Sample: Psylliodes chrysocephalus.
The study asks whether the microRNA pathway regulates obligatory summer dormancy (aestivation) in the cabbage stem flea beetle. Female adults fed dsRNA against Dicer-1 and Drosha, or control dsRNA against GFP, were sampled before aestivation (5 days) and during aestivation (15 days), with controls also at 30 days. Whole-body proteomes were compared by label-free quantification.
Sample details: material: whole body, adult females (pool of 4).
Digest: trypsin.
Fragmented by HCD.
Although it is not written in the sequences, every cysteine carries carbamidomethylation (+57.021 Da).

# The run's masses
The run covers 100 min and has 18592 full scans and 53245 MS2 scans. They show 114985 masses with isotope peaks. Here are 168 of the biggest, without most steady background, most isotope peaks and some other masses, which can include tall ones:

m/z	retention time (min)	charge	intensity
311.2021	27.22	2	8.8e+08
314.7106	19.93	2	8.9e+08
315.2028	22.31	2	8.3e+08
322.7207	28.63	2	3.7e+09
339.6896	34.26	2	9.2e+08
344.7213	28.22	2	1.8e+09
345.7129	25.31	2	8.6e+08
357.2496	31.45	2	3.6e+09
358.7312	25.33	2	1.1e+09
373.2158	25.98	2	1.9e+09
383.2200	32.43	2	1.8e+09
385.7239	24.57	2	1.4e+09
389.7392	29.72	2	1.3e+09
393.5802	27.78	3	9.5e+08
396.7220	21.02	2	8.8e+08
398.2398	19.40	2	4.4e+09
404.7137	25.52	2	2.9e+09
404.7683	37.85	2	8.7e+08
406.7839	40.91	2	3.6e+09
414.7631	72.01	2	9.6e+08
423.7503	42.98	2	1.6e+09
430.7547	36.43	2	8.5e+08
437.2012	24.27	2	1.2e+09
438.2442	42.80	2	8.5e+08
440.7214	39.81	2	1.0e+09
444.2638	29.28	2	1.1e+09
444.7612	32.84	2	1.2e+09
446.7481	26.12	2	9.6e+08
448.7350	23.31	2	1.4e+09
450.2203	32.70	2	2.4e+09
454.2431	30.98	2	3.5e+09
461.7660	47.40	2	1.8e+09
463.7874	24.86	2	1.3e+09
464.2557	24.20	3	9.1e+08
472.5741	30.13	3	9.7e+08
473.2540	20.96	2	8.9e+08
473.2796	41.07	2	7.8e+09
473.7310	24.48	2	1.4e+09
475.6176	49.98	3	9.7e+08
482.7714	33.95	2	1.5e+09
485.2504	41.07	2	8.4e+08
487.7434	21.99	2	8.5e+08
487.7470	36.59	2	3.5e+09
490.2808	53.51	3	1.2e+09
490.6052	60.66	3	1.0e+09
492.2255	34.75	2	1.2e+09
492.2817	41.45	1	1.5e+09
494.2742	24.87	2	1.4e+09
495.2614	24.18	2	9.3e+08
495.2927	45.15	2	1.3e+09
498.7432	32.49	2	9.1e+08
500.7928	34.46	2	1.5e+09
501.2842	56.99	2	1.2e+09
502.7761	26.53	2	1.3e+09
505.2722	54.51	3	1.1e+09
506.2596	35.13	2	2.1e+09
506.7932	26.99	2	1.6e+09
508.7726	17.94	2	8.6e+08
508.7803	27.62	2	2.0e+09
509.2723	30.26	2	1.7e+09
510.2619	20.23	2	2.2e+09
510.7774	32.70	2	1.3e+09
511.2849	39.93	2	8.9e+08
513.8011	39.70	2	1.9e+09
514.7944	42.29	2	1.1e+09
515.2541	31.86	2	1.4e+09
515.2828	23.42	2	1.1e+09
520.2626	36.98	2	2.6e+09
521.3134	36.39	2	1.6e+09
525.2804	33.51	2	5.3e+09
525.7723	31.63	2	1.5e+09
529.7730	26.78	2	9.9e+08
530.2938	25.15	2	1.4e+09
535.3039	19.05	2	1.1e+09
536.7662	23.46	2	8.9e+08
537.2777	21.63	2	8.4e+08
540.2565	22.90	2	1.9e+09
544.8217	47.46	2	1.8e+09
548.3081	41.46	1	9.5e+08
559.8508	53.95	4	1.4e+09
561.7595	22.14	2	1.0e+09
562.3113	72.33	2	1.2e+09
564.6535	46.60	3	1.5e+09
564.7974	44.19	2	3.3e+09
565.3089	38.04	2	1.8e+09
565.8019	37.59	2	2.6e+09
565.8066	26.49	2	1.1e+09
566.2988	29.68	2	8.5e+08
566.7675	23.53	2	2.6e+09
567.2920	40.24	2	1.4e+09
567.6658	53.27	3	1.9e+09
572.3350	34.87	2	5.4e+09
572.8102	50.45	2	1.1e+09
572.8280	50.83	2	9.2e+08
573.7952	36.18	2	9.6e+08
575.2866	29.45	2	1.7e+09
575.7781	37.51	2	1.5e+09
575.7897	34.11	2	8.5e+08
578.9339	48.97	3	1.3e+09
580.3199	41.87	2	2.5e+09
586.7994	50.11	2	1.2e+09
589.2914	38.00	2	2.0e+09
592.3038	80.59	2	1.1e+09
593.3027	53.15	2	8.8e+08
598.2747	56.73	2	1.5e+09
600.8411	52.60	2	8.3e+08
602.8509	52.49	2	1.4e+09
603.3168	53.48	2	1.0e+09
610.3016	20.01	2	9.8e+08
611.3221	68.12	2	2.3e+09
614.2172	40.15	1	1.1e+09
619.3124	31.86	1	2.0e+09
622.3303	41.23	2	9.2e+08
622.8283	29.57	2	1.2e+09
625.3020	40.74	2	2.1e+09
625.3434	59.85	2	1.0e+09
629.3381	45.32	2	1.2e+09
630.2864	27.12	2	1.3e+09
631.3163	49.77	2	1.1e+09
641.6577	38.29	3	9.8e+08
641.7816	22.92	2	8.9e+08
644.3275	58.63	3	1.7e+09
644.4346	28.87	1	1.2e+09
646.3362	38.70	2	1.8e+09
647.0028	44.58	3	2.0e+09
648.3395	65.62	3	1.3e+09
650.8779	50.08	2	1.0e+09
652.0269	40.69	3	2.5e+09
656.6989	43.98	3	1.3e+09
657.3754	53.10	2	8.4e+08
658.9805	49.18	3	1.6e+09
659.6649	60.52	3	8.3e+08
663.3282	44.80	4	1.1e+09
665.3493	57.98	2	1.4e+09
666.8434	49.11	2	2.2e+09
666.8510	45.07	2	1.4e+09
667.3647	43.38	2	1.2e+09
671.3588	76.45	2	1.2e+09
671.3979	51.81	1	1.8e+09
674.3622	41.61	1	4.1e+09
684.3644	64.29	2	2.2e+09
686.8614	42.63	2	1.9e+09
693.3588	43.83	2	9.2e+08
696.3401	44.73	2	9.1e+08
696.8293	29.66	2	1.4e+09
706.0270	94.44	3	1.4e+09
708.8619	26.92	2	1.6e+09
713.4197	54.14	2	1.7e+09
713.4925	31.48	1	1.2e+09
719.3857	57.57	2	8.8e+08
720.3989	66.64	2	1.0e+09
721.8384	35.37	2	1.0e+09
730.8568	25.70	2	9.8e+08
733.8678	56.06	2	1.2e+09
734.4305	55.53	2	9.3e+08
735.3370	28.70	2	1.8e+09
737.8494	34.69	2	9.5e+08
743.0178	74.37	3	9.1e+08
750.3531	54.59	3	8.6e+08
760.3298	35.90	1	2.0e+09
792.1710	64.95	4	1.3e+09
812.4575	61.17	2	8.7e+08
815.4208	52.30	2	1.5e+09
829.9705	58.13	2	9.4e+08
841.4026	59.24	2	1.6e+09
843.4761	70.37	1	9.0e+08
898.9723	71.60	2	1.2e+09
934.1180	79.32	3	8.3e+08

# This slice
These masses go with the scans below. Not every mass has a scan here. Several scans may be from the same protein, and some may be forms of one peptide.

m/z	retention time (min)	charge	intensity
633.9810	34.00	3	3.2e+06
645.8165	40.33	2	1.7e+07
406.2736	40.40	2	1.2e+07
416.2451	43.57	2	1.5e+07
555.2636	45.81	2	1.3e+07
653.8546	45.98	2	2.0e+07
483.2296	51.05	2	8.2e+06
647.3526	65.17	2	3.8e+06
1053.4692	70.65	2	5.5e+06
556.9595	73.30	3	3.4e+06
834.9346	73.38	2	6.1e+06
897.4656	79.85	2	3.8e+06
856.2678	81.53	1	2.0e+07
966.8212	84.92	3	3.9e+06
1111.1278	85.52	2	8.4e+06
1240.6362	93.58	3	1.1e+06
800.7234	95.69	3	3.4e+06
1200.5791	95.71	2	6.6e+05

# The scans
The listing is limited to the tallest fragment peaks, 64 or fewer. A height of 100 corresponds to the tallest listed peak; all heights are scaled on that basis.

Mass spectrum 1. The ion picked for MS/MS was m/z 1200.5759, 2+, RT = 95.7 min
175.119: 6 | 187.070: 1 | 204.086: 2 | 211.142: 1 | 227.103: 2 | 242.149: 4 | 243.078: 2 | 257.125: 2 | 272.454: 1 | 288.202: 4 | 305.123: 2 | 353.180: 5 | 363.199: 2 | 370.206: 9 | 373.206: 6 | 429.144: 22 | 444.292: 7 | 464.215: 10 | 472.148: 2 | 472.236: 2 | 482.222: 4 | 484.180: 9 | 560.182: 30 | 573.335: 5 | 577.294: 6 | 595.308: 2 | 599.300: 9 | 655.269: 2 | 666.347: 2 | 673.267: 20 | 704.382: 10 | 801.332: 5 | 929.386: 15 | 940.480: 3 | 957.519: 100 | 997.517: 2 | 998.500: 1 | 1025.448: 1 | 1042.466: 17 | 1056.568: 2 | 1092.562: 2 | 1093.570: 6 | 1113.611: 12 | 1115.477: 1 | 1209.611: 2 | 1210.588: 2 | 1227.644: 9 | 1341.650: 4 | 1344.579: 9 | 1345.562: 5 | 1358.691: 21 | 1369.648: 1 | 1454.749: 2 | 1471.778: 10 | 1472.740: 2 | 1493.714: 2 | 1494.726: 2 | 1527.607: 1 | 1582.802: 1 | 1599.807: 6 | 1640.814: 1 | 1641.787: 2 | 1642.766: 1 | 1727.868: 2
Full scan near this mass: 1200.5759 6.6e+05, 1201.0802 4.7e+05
Putative peptide: [-17.0265]-QMEGMLQQIMNGVPGVMEGVLR, very high
Protein: Uncharacterized protein (PSYICH_LOCUS3710, A0A9P0CPN2)
Ion assignments:
- y1, 175.119
- y2, 288.202
- y4, 444.292
- y5, 573.335
- y6, 704.382
- y9, 957.519
- y10, 1056.568
- y11, 1113.611
- y12, 1227.644
- y13, 1358.691
- y14, 1471.778
- y15, 1599.807
- y16, 1727.868
- b2, 243.078
- b4, 429.144
- b5, 560.182
- b6, 673.267
- b7, 801.332
- b8, 929.386
- b9, 1042.466
- b12, 1344.579
- y9-NH3, 940.480
- y13-NH3, 1341.650
- y14-NH3, 1454.749
- y15-NH3, 1582.802
- b9-NH3, 1025.448
- int(EG), 187.070
- int(LQ), 242.149
- int(QQ), 257.125
- int(LQQ), 370.206

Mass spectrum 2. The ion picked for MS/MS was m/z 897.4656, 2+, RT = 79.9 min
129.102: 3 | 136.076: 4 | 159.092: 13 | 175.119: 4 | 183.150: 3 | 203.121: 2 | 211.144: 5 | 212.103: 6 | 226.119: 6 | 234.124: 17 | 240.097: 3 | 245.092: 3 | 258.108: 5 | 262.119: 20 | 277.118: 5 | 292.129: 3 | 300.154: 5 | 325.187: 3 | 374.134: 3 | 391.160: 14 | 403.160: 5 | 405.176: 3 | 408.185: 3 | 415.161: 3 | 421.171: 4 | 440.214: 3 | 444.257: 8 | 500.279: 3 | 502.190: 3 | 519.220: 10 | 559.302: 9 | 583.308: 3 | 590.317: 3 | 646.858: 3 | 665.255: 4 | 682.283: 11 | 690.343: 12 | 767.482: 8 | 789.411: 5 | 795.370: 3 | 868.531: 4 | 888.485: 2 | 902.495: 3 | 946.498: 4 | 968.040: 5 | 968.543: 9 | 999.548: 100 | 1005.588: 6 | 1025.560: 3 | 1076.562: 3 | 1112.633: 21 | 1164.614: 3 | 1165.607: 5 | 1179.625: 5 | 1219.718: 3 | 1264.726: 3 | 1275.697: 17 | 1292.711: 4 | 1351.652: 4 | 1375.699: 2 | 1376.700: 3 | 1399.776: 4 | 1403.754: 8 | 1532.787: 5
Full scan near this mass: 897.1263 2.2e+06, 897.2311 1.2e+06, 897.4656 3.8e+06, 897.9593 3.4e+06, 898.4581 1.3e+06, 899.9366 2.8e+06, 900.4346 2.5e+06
Putative peptide: NFEQYLPLVMGPVMR, high
Protein: Uncharacterized protein (PSYICH_LOCUS3710, A0A9P0CPN2)
Ion assignments:
- y1, 175.119
- y5, 559.302
- y6, 690.343
- y7, 789.411
- y8, 902.495
- y9, 999.548
- y9(2+), 500.279
- y10, 1112.633
- y11, 1275.697
- y12, 1403.754
- y13, 1532.787
- b2, 262.119
- b3, 391.160
- b4, 519.220
- b5, 682.283
- b6, 795.370
- b2-NH3, 245.092
- b3-NH3, 374.134
- b4-NH3, 502.190
- b5-NH3, 665.255
- a2, 234.124
- int(LP-CO), 183.150
- int(LP), 211.144
- int(EQ-H2O), 240.097
- int(EQ), 258.108
- int(FE), 277.118
- int(QY), 292.129
- int(EQY-H2O), 403.160
- int(FEQ), 405.176
- int(EQY), 421.171
- imm(Y), 136.076

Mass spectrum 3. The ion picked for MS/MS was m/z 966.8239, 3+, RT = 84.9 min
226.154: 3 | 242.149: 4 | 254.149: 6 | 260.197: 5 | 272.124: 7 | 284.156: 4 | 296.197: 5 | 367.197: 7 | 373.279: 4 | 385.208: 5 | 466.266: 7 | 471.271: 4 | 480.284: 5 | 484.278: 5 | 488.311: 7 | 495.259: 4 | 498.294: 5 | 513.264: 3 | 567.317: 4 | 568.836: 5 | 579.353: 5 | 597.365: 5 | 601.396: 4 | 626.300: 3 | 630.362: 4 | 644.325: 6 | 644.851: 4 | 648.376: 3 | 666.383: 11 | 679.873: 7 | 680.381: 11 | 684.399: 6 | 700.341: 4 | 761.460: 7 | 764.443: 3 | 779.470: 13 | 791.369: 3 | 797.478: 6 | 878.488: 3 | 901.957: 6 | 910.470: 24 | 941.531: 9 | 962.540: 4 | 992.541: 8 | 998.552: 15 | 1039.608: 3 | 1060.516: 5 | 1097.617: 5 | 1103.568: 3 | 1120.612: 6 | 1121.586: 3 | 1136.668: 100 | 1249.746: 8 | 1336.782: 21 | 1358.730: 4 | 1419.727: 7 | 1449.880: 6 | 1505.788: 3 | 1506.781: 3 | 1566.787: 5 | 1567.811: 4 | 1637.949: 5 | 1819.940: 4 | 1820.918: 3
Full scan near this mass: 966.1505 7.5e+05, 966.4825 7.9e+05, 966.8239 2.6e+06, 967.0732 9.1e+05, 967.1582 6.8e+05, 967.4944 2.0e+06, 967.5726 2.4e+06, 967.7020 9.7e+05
Putative peptide: EAALQMFTSVPGVFGNQQNNYLDLIK isolated at M+1, very high
Protein: Uncharacterized protein (PSYICH_LOCUS3710, A0A9P0CPN2)
Ion assignments:
- y2, 260.197
- y3, 373.279
- y4, 488.311
- y5, 601.396
- y6, 764.443
- y7, 878.488
- y8, 992.541
- y9, 1120.612
- y12, 1419.727
- y13, 1566.787
- y16, 1819.940
- y16(2+), 910.470
- b3, 272.124
- b4, 385.208
- b5, 513.264
- b7, 791.369
- y9-NH3, 1103.568
- y16-NH3(2+), 901.957
- b4-H2O, 367.197
- b5-H2O, 495.259
- b6-H2O, 626.300
- b10-H2O, 1060.516
- int(VPG), 254.149

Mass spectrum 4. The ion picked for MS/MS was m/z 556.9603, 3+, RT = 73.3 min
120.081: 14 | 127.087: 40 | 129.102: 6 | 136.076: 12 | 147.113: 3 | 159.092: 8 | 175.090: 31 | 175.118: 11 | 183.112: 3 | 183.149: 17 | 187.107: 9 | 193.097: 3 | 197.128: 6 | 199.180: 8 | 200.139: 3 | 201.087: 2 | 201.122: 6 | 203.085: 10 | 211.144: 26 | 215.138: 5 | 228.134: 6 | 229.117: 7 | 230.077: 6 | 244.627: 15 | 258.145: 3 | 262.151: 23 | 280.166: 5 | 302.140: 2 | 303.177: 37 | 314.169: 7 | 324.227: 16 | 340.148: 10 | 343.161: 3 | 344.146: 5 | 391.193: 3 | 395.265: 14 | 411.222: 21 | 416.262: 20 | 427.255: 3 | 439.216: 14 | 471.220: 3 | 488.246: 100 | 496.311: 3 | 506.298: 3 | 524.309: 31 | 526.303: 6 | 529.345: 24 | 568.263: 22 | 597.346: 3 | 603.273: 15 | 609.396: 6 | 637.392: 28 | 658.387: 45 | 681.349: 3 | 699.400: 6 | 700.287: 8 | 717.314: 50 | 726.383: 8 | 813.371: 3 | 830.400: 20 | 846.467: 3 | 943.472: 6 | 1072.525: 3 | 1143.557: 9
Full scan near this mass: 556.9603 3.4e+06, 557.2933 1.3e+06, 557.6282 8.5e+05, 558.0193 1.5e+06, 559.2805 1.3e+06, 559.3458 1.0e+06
Putative peptide: AMPLLAEIINDPESR, very high
Protein: Uncharacterized protein (PSYICH_LOCUS3710, A0A9P0CPN2)
Ion assignments:
- y1, 175.118
- y2, 262.151
- y3, 391.193
- y4, 488.246
- y4(2+), 244.627
- y5, 603.273
- y5(2+), 302.140
- y6, 717.314
- y7, 830.400
- y9, 1072.525
- y10, 1143.557
- b2, 203.085
- b5, 526.303
- b6, 597.346
- b7, 726.383
- y4-NH3, 471.220
- y6-NH3, 700.287
- y7-NH3, 813.371
- a2, 175.090
- int(LAE), 314.169
- int(PLL), 324.227
- int(IND), 343.161
- int(PLLA), 395.265
- int(LLAE), 427.255
- int(PLLAE), 524.309
- int(PLLAEI), 637.392

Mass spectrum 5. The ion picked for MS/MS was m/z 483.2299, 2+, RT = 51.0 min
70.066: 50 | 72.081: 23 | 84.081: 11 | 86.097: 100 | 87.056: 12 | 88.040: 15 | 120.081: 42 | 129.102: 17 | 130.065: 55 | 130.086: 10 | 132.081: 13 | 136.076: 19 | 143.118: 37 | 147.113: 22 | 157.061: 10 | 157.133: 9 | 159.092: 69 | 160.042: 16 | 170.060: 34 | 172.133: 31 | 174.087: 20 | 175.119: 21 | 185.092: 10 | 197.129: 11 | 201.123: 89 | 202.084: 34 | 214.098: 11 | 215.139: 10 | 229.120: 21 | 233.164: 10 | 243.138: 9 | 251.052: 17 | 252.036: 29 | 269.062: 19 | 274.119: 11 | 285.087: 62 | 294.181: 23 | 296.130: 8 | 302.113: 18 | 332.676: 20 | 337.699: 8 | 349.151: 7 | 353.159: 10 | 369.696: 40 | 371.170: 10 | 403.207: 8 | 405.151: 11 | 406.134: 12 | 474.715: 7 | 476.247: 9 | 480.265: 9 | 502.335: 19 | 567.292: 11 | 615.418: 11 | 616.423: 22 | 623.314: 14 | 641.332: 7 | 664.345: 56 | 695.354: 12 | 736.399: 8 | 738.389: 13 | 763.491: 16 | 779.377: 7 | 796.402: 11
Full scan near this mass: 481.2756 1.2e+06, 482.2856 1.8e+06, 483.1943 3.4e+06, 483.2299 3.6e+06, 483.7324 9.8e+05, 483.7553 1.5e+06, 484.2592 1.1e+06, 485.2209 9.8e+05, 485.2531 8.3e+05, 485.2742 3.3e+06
Putative peptide: WDPSWFK, very high
Protein: Uncharacterized protein (PSYICH_LOCUS15755, A0A9P0GP04)
Ion assignments:
- y1, 147.113
- y2, 294.181
- y3, 480.265
- y4, 567.292
- y5, 664.345
- y5(2+), 332.676
- y6, 779.377
- b2, 302.113
- y1-H2O, 129.102
- y1-NH3, 130.086
- a2, 274.119
- a3, 371.170
- precursor-NH3(2+), 474.715
- imm(P), 70.066
- imm(K-NH3), 84.081
- imm(D), 88.040
- imm(F), 120.081
- imm(W), 159.092

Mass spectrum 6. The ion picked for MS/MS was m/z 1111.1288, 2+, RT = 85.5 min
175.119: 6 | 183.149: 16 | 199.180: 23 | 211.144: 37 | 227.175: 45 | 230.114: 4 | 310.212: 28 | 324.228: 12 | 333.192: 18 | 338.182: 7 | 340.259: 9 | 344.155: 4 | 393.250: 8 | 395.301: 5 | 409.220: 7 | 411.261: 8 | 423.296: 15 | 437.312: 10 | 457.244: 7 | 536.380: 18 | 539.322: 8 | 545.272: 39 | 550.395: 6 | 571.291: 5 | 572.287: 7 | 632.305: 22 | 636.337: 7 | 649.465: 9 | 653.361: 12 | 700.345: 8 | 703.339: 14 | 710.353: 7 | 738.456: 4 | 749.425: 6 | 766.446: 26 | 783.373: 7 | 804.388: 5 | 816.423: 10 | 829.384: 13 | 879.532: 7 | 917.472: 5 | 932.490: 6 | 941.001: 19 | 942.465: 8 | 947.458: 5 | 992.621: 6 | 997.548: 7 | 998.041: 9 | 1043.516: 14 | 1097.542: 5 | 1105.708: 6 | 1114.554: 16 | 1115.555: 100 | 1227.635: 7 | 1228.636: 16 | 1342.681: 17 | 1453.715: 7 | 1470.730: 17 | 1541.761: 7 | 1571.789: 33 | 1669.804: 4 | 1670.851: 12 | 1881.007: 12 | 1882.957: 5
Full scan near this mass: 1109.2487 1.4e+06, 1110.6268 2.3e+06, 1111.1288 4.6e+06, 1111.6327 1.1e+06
Putative peptide: IILPLVTQNIPAMLASPDWK isolated at M+1, very high
Protein: Uncharacterized protein (PSYICH_LOCUS3710, A0A9P0CPN2)
Ion assignments:
- y2, 333.192
- y4, 545.272
- y5, 632.305
- y6, 703.339
- y7, 816.423
- y8, 947.458
- y10, 1115.555
- y11, 1228.636
- y12, 1342.681
- y13, 1470.730
- y14, 1571.789
- y15, 1670.851
- y17, 1881.007
- y17(2+), 941.001
- y18(2+), 997.548
- b2, 227.175
- b3, 340.259
- b4, 437.312
- b5, 550.395
- b6, 649.465
- b9, 992.621
- b10, 1105.708
- y10-H2O, 1097.542
- y13-NH3, 1453.715
- y17-NH3(2+), 932.490
- a2, 199.180
- int(LP-CO), 183.149
- int(LP), 211.144
- int(TQ), 230.114
- int(PLV), 310.212
- int(ILP), 324.228
- int(TQN), 344.155
- int(PLVT), 411.261
- int(LPLV), 423.296
- int(TQNI), 457.244
- int(PLVTQ), 539.322
- int(PAMLAS), 571.291
- int(PLVTQN), 653.361
- y18(2+) iso1, 998.041

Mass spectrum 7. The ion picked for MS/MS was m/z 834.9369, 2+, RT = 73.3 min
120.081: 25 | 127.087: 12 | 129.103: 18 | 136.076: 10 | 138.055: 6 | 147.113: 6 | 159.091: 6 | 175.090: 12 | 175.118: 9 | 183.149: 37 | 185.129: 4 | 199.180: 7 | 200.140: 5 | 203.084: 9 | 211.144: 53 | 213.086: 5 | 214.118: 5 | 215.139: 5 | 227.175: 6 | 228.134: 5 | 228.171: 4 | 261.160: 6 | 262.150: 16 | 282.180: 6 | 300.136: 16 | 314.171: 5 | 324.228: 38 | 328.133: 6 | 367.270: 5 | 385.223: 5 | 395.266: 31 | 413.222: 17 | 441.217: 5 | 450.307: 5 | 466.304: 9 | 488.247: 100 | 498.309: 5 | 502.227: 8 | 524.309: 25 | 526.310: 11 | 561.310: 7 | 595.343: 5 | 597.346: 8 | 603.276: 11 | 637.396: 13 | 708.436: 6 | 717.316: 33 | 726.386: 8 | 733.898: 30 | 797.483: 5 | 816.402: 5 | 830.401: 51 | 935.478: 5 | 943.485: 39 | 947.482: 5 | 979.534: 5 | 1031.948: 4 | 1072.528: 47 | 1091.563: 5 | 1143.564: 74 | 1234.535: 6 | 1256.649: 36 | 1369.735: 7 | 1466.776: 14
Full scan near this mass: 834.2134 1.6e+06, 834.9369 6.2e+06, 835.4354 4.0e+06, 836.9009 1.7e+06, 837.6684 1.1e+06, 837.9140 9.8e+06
Same neutral mass as scan 4, at another charge and at about the same time. Shared peaks include that scan's y1, y2, y4, y5, y6, y7, y9 and y10.
Putative peptide: AMPLLAEIINDPESR, very high
Protein: Uncharacterized protein (PSYICH_LOCUS3710, A0A9P0CPN2)
Ion assignments:
- y1, 175.118
- y2, 262.150
- y4, 488.247
- y5, 603.276
- y6, 717.316
- y7, 830.401
- y8, 943.485
- y9, 1072.528
- y10, 1143.564
- y11, 1256.649
- y12, 1369.735
- y13, 1466.776
- y13(2+), 733.898
- b2, 203.084
- b3, 300.136
- b4, 413.222
- b5, 526.310
- b6, 597.346
- b7, 726.386
- a2, 175.090
- a5, 498.309
- int(PL-CO), 183.149
- int(LA), 185.129
- int(LL-CO), 199.180
- int(IN-CO), 200.140
- int(PL), 211.144
- int(DP), 213.086
- int(LL), 227.175
- int(IN), 228.134
- int(LAE), 314.171
- int(PLL), 324.228
- int(PLLA), 395.266
- int(PLLAE), 524.309
- int(PLLAEI), 637.396

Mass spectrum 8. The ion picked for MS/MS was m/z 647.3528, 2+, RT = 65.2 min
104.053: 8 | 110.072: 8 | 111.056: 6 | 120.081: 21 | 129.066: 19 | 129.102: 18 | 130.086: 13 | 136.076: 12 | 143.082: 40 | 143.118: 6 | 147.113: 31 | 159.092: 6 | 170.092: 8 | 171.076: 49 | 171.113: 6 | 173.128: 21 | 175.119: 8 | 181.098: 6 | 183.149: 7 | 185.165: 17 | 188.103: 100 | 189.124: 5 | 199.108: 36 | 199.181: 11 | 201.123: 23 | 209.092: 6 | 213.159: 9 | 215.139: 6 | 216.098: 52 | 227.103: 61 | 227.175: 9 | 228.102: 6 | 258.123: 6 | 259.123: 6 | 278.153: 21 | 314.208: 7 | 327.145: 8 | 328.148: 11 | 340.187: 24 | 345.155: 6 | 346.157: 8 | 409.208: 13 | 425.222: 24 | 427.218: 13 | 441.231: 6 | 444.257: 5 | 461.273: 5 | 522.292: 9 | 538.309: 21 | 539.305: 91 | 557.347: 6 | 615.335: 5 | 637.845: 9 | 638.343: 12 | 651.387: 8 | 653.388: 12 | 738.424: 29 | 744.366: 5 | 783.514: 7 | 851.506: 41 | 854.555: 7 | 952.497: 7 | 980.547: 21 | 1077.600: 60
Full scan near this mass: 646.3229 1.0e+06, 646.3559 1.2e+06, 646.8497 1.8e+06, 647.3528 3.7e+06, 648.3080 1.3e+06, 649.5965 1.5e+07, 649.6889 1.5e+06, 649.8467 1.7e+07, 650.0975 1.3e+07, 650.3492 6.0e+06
Putative peptide: NTPELSILFMK isolated at M+1, very high
Protein: Uncharacterized protein (PSYICH_LOCUS15755, A0A9P0GP04)
Ion assignments:
- y1, 147.113
- y2, 278.153
- y3, 425.222
- y4, 538.309
- y5, 651.387
- y6, 738.424
- y7, 851.506
- y8, 980.547
- y9, 1077.600
- y9(2+), 539.305
- b2, 216.098
- y1-H2O, 129.102
- y1-NH3, 130.086
- a2, 188.103
- precursor-H2O(2+), 637.845
- precursor-NH3(2+), 638.343
- int(TP-CO), 171.113
- int(LS-CO), 173.128
- int(TP-H2O), 181.098
- int(TP), 199.108
- int(IL-CO), 199.181
- int(LS), 201.123
- int(PE-H2O), 209.092
- int(PE), 227.103
- int(IL), 227.175
- int(LSI), 314.208
- int(TPE), 328.148
- int(PEL), 340.187
- int(PELS), 427.218
- int(TPEL), 441.231
- int(SILF), 461.273
- int(PELSIL), 653.388
- imm(M), 104.053
- imm(F), 120.081

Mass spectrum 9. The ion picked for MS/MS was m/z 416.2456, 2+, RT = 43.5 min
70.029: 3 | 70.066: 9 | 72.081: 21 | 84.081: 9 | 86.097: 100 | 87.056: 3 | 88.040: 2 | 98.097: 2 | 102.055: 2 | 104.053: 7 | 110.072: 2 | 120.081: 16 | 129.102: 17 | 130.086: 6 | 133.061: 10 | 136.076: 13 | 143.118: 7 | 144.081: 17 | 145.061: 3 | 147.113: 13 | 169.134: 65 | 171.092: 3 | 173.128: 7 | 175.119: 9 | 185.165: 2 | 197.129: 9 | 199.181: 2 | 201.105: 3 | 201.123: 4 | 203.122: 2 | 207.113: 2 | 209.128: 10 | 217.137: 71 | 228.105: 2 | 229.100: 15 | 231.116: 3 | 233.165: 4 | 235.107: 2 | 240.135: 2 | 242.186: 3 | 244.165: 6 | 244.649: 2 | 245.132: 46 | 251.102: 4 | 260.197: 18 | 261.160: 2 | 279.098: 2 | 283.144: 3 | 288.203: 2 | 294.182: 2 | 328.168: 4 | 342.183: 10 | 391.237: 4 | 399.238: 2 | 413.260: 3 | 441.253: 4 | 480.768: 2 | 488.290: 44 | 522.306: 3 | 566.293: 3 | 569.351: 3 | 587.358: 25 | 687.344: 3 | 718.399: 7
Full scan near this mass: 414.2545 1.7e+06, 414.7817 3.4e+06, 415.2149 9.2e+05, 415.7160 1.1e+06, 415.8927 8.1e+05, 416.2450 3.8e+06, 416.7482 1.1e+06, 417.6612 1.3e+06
Putative peptide: LMVPMLK, very high
Protein: Uncharacterized protein (PSYICH_LOCUS3710, A0A9P0CPN2)
Ion assignments:
- y1, 147.113
- y2, 260.197
- y3, 391.237
- y4, 488.290
- y4(2+), 244.649
- y5, 587.358
- y5(2+), 294.182
- y6, 718.399
- b2, 245.132
- b4, 441.253
- y1-H2O, 129.102
- y1-NH3, 130.086
- y2-H2O, 242.186
- a2, 217.137
- a4, 413.260
- int(VP-CO), 169.134
- int(VP), 197.129
- int(PM-CO), 201.105
- int(MV-CO), 203.122
- int(PM), 229.100
- int(MV), 231.116
- int(MVP), 328.168
- int(PML), 342.183
- imm(P), 70.066
- imm(V), 72.081
- imm(K-NH3), 84.081
- imm(L/I), 86.097
- imm(M), 104.053

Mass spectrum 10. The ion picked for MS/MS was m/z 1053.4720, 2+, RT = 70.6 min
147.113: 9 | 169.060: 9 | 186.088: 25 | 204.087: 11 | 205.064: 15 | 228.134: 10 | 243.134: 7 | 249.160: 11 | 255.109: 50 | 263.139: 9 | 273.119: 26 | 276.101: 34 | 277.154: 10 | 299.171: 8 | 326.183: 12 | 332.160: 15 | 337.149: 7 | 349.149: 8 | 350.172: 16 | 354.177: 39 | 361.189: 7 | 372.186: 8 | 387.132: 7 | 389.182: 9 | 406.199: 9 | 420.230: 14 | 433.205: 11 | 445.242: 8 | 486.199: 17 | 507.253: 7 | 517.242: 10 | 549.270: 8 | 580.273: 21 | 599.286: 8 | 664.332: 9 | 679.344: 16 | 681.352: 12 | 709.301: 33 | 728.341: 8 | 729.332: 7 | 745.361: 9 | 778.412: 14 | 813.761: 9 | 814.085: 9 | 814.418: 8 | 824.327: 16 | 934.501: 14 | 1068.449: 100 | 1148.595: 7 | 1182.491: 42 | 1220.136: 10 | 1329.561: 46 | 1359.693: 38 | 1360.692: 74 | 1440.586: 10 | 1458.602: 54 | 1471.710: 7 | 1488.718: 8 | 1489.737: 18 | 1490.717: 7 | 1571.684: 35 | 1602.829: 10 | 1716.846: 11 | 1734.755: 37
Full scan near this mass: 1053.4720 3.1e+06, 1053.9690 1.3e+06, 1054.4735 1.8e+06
Putative peptide: GQSVYIEFNPFDCECLK, very high
Protein: Uncharacterized protein (PSYICH_LOCUS15755, A0A9P0GP04)
Ion assignments:
- y1, 147.113
- y3, 420.230
- y4, 549.270
- y5, 709.301
- y6, 824.327
- y8, 1068.449
- y9, 1182.491
- y10, 1329.561
- y11, 1458.602
- y12, 1571.684
- y13, 1734.755
- b2, 186.088
- b3, 273.119
- b4, 372.186
- y11-H2O, 1440.586
- b2-NH3, 169.060
- b3-H2O, 255.109
- b4-H2O, 354.177
- b5-H2O, 517.242
- int(IE), 243.134
- int(YI-CO), 249.160
- int(VY), 263.139
- int(YI), 277.154
- int(SVY-H2O), 332.160
- int(SVY), 350.172
- int(YIE), 406.199

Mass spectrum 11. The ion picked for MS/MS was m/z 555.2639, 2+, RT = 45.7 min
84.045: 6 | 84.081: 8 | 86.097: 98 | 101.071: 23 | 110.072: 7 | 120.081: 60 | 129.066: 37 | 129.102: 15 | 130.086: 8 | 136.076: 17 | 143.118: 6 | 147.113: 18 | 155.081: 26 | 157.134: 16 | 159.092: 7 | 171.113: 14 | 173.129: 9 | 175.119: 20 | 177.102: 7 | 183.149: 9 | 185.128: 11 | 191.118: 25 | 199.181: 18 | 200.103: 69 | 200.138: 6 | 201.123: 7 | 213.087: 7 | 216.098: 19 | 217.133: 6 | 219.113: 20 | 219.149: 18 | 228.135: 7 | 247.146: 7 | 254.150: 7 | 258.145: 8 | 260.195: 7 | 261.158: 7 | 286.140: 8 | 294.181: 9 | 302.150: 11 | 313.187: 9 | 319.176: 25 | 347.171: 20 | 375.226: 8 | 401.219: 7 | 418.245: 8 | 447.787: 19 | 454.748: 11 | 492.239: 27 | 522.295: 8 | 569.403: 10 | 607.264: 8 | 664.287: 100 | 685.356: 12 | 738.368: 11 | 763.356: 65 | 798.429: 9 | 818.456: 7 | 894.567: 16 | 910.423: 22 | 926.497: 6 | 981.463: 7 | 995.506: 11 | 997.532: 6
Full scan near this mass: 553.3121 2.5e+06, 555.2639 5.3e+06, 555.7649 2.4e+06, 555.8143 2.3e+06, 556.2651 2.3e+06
Putative peptide: GAAFVGDMWR, very high
Protein: Uncharacterized protein (PSYICH_LOCUS3710, A0A9P0CPN2)
Ion assignments:
- y1, 175.119
- y3, 492.239
- y4, 607.264
- y5, 664.287
- y6, 763.356
- y7, 910.423
- y8, 981.463
- b2, 129.066
- b3, 200.103
- b4, 347.171
- a2, 101.071
- a4, 319.176
- int(AF-CO), 191.118
- int(AF), 219.113
- int(FV-CO), 219.149
- int(FV), 247.146
- imm(F), 120.081
- imm(W), 159.092

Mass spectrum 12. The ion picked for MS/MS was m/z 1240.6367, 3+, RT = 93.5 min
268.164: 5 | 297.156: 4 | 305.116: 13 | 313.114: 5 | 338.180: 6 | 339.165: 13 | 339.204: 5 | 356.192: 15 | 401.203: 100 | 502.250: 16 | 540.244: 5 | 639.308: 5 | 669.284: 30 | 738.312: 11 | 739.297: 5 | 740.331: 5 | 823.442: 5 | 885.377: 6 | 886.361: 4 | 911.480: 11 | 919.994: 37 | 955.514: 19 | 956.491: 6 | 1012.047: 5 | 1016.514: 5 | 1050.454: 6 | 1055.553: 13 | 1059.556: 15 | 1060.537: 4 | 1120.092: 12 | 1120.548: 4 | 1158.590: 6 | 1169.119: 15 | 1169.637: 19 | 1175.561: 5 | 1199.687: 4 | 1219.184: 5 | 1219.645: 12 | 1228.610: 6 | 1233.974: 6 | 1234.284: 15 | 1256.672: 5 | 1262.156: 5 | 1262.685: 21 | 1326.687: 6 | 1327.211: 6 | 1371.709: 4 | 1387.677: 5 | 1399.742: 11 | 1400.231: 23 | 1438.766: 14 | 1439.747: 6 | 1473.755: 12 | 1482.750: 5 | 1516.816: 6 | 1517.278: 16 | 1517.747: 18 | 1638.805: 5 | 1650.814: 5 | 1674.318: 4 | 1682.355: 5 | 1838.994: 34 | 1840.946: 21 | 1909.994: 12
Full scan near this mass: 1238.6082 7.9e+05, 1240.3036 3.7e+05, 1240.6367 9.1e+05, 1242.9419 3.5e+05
Putative peptide: QVQSNESFFQSVVQ[+0.9840]SLAPELQQALHVALHTPPTS isolated at M+1, moderate; or QVQSNESFFQSVVQSLAPELQQALHVALHTPPTS isolated at M+2, very low
The extra dalton could be deamidation or an isotope peak.
Protein: Uncharacterized protein (PSYICH_LOCUS3710, A0A9P0CPN2)
Ion assignments (top candidate):
- y4, 401.203
- y5, 502.250
- y6, 639.308
- y8, 823.442
- y10, 1059.556
- y17, 1838.994
- y17(2+), 919.994
- y18, 1909.994
- y18(2+), 955.514
- y19(2+), 1012.047
- y20(2+), 1055.553
- y21(2+), 1120.092
- y22(2+), 1169.637
- y24(2+), 1262.685
- y25(2+), 1326.687
- y26(2+), 1400.231
- y27(2+), 1473.755
- y28(2+), 1517.278
- y30(2+), 1638.805
- y31(2+), 1682.355
- b3, 356.192
- y14-NH3, 1482.750
- y17-NH3(2+), 911.480
- b3-H2O, 338.180
- b3-NH3, 339.165
- b5-NH3, 540.244
- b6-NH3, 669.284
- b9-NH3, 1050.454
- b26-H2O(2+), 1439.747
- b30-H2O(2+), 1650.814
- precursor-H2O(3+), 1234.284

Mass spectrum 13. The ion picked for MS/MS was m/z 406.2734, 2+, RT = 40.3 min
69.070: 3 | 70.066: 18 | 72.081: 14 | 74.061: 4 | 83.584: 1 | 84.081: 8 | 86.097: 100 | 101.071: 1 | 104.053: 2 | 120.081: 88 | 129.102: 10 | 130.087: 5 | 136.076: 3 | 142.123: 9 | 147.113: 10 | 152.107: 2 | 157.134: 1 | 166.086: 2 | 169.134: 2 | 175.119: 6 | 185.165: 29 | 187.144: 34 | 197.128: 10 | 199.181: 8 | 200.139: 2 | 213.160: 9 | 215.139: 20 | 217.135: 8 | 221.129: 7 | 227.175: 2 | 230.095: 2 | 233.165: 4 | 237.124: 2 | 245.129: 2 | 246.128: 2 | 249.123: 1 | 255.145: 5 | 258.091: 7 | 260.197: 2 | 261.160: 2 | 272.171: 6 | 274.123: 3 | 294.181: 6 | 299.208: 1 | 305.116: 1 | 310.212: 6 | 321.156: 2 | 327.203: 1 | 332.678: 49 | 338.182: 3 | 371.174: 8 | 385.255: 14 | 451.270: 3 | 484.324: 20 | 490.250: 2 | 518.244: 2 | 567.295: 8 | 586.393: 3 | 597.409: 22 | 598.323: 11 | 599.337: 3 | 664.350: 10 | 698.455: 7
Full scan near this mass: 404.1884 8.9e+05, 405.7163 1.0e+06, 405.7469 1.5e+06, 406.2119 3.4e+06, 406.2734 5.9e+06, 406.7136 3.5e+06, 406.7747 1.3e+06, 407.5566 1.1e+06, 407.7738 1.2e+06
Putative peptide: ITLVLPR, very high
Protein: Uncharacterized protein (PSYICH_LOCUS15755, A0A9P0GP04)
Ion assignments:
- y1, 175.119
- y2, 272.171
- y3, 385.255
- y4, 484.324
- y5, 597.409
- y5(2+), 299.208
- y6, 698.455
- b2, 215.139
- y2-NH3, 255.145
- b2-H2O, 197.128
- b3-H2O, 310.212
- a2, 187.144
- int(LV-CO), 185.165
- int(LV), 213.160
- imm(P), 70.066
- imm(V), 72.081
- imm(T), 74.061
- imm(L/I), 86.097

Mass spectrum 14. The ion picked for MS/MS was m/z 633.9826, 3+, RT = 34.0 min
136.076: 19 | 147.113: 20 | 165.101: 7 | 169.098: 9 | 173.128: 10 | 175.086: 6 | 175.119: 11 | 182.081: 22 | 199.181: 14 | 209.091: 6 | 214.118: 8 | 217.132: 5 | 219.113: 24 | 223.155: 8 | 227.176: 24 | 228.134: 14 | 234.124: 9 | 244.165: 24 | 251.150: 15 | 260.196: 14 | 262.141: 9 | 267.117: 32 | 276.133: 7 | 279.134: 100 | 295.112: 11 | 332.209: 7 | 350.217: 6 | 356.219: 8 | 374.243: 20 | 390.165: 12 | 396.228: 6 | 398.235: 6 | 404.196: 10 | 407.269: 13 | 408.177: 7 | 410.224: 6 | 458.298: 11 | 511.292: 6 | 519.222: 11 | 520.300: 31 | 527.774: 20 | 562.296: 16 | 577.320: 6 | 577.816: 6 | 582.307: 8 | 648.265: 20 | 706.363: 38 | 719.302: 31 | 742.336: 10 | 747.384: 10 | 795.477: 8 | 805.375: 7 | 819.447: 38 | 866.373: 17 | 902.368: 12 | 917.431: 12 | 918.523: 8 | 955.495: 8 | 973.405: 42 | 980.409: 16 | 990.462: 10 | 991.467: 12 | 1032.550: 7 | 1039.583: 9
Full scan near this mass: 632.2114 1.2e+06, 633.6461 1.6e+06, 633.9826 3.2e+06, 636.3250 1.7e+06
Putative peptide: VQAHAGAALVNFAEDCPK isolated at M+2, very high
Protein: Uncharacterized protein (PSYICH_LOCUS3710, A0A9P0CPN2)
Ion assignments:
- y1, 147.113
- y2, 244.165
- y3, 404.196
- y4, 519.222
- y5, 648.265
- y6, 719.302
- y7, 866.373
- y8, 980.409
- b2, 228.134
- b8, 706.363
- b9, 819.447
- b9(2+), 410.224
- b10, 918.523
- b11, 1032.550

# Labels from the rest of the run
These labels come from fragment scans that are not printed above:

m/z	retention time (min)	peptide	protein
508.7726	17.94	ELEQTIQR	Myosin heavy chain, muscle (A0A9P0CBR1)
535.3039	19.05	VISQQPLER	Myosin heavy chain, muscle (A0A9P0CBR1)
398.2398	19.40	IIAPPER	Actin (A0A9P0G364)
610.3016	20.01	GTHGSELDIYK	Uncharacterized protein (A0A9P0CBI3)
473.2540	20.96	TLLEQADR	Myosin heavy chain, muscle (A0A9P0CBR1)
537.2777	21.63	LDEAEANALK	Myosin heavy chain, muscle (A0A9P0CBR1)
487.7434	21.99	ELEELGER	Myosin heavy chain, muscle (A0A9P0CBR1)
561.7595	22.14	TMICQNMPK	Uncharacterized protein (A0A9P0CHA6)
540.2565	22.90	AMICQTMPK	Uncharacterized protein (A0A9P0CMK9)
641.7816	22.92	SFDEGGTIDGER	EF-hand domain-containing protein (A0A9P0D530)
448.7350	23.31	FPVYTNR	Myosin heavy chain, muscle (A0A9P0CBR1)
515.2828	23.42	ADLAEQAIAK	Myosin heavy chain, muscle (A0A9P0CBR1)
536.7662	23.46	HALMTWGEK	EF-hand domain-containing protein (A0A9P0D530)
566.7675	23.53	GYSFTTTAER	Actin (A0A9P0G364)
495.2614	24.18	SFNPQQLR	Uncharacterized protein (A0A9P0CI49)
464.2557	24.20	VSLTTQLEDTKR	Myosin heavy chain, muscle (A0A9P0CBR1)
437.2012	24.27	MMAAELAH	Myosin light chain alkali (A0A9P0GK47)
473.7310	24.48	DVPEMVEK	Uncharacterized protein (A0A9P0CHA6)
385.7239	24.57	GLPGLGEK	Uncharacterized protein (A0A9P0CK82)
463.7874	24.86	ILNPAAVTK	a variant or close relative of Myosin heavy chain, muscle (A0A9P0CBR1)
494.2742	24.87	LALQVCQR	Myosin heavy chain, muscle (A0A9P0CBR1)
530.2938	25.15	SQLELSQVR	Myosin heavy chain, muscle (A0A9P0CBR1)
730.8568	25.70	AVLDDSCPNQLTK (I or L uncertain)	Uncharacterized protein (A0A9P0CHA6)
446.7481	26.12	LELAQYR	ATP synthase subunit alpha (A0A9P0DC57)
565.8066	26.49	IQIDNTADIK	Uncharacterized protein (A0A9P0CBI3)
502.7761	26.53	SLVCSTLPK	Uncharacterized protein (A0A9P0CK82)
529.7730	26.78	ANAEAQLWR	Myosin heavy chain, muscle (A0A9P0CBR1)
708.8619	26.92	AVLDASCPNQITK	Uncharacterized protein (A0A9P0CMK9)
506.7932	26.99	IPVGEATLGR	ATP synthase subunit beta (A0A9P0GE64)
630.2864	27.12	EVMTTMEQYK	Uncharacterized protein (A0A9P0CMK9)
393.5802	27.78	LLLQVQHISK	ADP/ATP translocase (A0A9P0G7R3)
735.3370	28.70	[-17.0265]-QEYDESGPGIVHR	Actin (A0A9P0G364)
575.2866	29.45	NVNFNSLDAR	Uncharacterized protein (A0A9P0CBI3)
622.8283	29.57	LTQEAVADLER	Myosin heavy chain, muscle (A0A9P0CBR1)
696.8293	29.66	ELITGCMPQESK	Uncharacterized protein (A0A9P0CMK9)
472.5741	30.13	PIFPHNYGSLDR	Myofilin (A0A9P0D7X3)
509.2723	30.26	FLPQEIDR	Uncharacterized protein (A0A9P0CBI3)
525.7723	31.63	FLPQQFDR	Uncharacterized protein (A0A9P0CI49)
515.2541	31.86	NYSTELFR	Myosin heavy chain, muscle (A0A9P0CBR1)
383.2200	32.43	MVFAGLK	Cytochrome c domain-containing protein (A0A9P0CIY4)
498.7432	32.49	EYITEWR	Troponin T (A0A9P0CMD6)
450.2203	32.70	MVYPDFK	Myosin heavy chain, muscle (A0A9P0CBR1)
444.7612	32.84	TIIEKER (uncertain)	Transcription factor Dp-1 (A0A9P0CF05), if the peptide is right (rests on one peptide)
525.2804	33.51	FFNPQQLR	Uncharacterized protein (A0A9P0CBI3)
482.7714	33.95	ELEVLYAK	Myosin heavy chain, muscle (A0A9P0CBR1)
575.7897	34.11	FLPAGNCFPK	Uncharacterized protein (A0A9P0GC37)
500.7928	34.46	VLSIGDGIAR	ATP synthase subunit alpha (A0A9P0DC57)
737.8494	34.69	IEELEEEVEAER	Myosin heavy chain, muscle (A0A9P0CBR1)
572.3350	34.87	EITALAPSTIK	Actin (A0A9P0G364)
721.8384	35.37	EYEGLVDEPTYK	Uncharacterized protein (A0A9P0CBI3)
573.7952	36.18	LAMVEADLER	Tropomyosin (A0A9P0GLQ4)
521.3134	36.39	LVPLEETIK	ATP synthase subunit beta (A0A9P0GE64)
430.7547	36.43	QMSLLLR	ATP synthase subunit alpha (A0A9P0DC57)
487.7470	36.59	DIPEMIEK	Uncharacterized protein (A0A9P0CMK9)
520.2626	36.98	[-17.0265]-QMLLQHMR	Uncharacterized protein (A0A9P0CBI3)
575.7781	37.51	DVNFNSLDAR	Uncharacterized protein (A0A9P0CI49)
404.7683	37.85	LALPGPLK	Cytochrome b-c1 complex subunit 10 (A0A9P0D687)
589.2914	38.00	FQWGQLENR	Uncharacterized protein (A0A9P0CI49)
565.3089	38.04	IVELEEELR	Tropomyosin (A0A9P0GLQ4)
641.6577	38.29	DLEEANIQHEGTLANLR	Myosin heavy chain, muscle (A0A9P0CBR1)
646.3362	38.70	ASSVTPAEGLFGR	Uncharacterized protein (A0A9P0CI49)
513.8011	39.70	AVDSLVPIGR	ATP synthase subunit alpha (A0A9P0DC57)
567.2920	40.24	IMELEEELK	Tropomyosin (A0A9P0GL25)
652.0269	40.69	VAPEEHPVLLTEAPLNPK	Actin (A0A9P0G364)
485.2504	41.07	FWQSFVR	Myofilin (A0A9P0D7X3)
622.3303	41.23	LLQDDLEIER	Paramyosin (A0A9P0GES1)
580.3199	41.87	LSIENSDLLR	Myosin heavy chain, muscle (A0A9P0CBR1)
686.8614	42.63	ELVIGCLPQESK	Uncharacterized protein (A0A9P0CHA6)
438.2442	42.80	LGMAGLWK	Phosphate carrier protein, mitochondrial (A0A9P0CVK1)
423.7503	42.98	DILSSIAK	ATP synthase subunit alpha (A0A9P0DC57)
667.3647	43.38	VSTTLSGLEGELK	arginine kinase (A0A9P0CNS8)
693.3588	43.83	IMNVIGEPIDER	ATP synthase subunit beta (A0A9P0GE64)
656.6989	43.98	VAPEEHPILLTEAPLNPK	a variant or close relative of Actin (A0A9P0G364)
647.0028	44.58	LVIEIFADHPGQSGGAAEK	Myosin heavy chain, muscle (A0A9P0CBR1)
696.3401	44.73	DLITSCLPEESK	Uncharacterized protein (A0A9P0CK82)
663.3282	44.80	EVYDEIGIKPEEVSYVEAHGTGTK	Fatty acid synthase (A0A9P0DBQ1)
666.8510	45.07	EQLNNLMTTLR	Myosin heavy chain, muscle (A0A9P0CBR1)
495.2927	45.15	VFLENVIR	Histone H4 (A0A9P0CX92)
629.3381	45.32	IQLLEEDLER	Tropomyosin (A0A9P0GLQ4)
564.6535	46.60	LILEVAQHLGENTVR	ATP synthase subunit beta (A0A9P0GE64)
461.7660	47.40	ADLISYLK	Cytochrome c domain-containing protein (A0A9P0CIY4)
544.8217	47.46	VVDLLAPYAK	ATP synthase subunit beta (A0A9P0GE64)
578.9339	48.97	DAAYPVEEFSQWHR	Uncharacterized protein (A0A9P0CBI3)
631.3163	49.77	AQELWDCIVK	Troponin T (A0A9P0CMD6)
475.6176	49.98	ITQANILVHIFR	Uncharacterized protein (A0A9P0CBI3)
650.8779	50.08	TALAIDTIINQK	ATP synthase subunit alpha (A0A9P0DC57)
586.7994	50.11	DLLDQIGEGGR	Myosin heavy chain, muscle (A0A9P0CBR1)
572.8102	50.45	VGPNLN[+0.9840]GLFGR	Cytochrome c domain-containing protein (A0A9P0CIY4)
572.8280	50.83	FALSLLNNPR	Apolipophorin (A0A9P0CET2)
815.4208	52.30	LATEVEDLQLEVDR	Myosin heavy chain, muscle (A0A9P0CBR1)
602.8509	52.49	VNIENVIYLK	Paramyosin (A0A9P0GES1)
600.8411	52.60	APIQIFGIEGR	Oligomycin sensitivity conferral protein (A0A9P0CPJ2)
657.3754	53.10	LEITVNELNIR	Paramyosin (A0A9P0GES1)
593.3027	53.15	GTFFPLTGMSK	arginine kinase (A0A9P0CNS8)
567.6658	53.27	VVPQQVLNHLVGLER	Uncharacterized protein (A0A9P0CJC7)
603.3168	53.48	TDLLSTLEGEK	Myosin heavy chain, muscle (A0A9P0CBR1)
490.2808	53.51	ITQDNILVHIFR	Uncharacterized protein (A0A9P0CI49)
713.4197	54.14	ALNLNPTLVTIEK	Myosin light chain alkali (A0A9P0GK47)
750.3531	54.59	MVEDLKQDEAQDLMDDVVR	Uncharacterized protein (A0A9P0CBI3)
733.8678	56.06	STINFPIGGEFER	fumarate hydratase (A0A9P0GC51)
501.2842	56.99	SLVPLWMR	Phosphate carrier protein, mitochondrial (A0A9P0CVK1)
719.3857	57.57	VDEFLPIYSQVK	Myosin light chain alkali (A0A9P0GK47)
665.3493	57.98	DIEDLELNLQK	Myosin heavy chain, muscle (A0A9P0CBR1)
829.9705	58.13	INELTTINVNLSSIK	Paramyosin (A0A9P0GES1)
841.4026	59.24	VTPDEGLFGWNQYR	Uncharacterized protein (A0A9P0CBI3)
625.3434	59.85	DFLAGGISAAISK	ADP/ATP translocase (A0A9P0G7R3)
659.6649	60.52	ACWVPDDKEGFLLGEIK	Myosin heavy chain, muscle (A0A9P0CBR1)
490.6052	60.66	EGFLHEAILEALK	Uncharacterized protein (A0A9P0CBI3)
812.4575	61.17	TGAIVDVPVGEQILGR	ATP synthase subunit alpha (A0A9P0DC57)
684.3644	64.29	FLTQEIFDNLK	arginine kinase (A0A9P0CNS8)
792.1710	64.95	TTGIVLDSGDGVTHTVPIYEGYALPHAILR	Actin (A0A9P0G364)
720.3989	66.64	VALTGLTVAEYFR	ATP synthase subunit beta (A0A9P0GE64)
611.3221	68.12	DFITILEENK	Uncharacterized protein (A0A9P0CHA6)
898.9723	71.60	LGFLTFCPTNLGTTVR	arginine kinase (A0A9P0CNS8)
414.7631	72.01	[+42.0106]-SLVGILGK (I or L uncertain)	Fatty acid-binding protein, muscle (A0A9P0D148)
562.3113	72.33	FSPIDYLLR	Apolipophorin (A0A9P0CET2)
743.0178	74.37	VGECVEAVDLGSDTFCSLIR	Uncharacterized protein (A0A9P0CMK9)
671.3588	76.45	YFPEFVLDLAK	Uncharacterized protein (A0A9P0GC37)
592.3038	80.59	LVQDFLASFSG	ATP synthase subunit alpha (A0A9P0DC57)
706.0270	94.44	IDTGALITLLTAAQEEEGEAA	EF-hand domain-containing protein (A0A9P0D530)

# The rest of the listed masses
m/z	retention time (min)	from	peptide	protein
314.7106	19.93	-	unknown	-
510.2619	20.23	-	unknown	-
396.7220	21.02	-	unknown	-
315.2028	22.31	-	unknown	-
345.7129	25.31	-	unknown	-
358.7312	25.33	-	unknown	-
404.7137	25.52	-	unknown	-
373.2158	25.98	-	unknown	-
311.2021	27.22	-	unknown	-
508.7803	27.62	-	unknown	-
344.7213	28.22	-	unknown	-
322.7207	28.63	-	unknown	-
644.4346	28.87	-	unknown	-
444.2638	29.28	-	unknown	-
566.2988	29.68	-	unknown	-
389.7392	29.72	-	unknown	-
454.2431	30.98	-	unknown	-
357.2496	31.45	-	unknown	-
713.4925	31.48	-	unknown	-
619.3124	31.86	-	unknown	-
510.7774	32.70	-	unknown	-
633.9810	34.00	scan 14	VQAHAGAALVNFAEDCPK isolated at M+2	Uncharacterized protein (A0A9P0CPN2)
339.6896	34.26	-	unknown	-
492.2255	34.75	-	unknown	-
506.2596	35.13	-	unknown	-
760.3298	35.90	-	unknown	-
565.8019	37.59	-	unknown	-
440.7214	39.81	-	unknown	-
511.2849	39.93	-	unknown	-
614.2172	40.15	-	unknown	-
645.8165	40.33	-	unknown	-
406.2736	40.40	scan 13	ITLVLPR	Uncharacterized protein (A0A9P0GP04)
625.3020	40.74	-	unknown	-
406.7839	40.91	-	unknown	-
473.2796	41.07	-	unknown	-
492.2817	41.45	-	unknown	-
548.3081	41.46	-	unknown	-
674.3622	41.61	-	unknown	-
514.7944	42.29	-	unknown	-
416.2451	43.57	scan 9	LMVPMLK	Uncharacterized protein (A0A9P0CPN2)
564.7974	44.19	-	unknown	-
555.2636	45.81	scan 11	GAAFVGDMWR	Uncharacterized protein (A0A9P0CPN2)
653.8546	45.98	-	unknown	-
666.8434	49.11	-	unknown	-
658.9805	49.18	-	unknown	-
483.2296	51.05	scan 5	WDPSWFK	Uncharacterized protein (A0A9P0GP04)
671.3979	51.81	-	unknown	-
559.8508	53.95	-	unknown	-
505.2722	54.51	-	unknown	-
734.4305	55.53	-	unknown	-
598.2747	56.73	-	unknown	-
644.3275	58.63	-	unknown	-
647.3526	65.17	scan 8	NTPELSILFMK isolated at M+1	Uncharacterized protein (A0A9P0GP04)
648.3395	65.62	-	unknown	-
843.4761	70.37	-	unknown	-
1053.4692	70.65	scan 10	GQSVYIEFNPFDCECLK	Uncharacterized protein (A0A9P0GP04)
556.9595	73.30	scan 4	AMPLLAEIINDPESR	Uncharacterized protein (A0A9P0CPN2)
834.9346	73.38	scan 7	AMPLLAEIINDPESR	Uncharacterized protein (A0A9P0CPN2)
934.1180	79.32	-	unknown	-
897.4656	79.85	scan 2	NFEQYLPLVMGPVMR	Uncharacterized protein (A0A9P0CPN2)
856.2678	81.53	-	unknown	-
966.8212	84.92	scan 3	EAALQMFTSVPGVFGNQQNNYLDLIK isolated at M+1	Uncharacterized protein (A0A9P0CPN2)
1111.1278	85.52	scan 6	IILPLVTQNIPAMLASPDWK isolated at M+1	Uncharacterized protein (A0A9P0CPN2)
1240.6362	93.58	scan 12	QVQSNESFFQSVVQ[+0.9840]SLAPELQQALHVALHTPPTS isolated at M+1 (uncertain)	Uncharacterized protein (A0A9P0CPN2)
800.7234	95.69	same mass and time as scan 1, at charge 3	[-17.0265]-QMEGMLQQIMNGVPGVMEGVLR	Uncharacterized protein (A0A9P0CPN2)
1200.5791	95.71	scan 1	[-17.0265]-QMEGMLQQIMNGVPGVMEGVLR	Uncharacterized protein (A0A9P0CPN2)

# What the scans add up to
- Scans 1, 2, 3, 4, 6, 7, 9, 11, 12 and 14: 9 peptides of Uncharacterized protein (PSYICH_LOCUS3710, A0A9P0CPN2). These scans cover residues 119-144, 326-345, 364-385, 437-454, 597-611, 685-691, 717-726, 926-940 and 1046-1079 of its 1079 residues.
- Scans 5, 8, 10 and 13: 4 peptides of Uncharacterized protein (PSYICH_LOCUS15755, A0A9P0GP04). These scans cover residues 166-183, 278-294 and 342-348 of its 350 residues.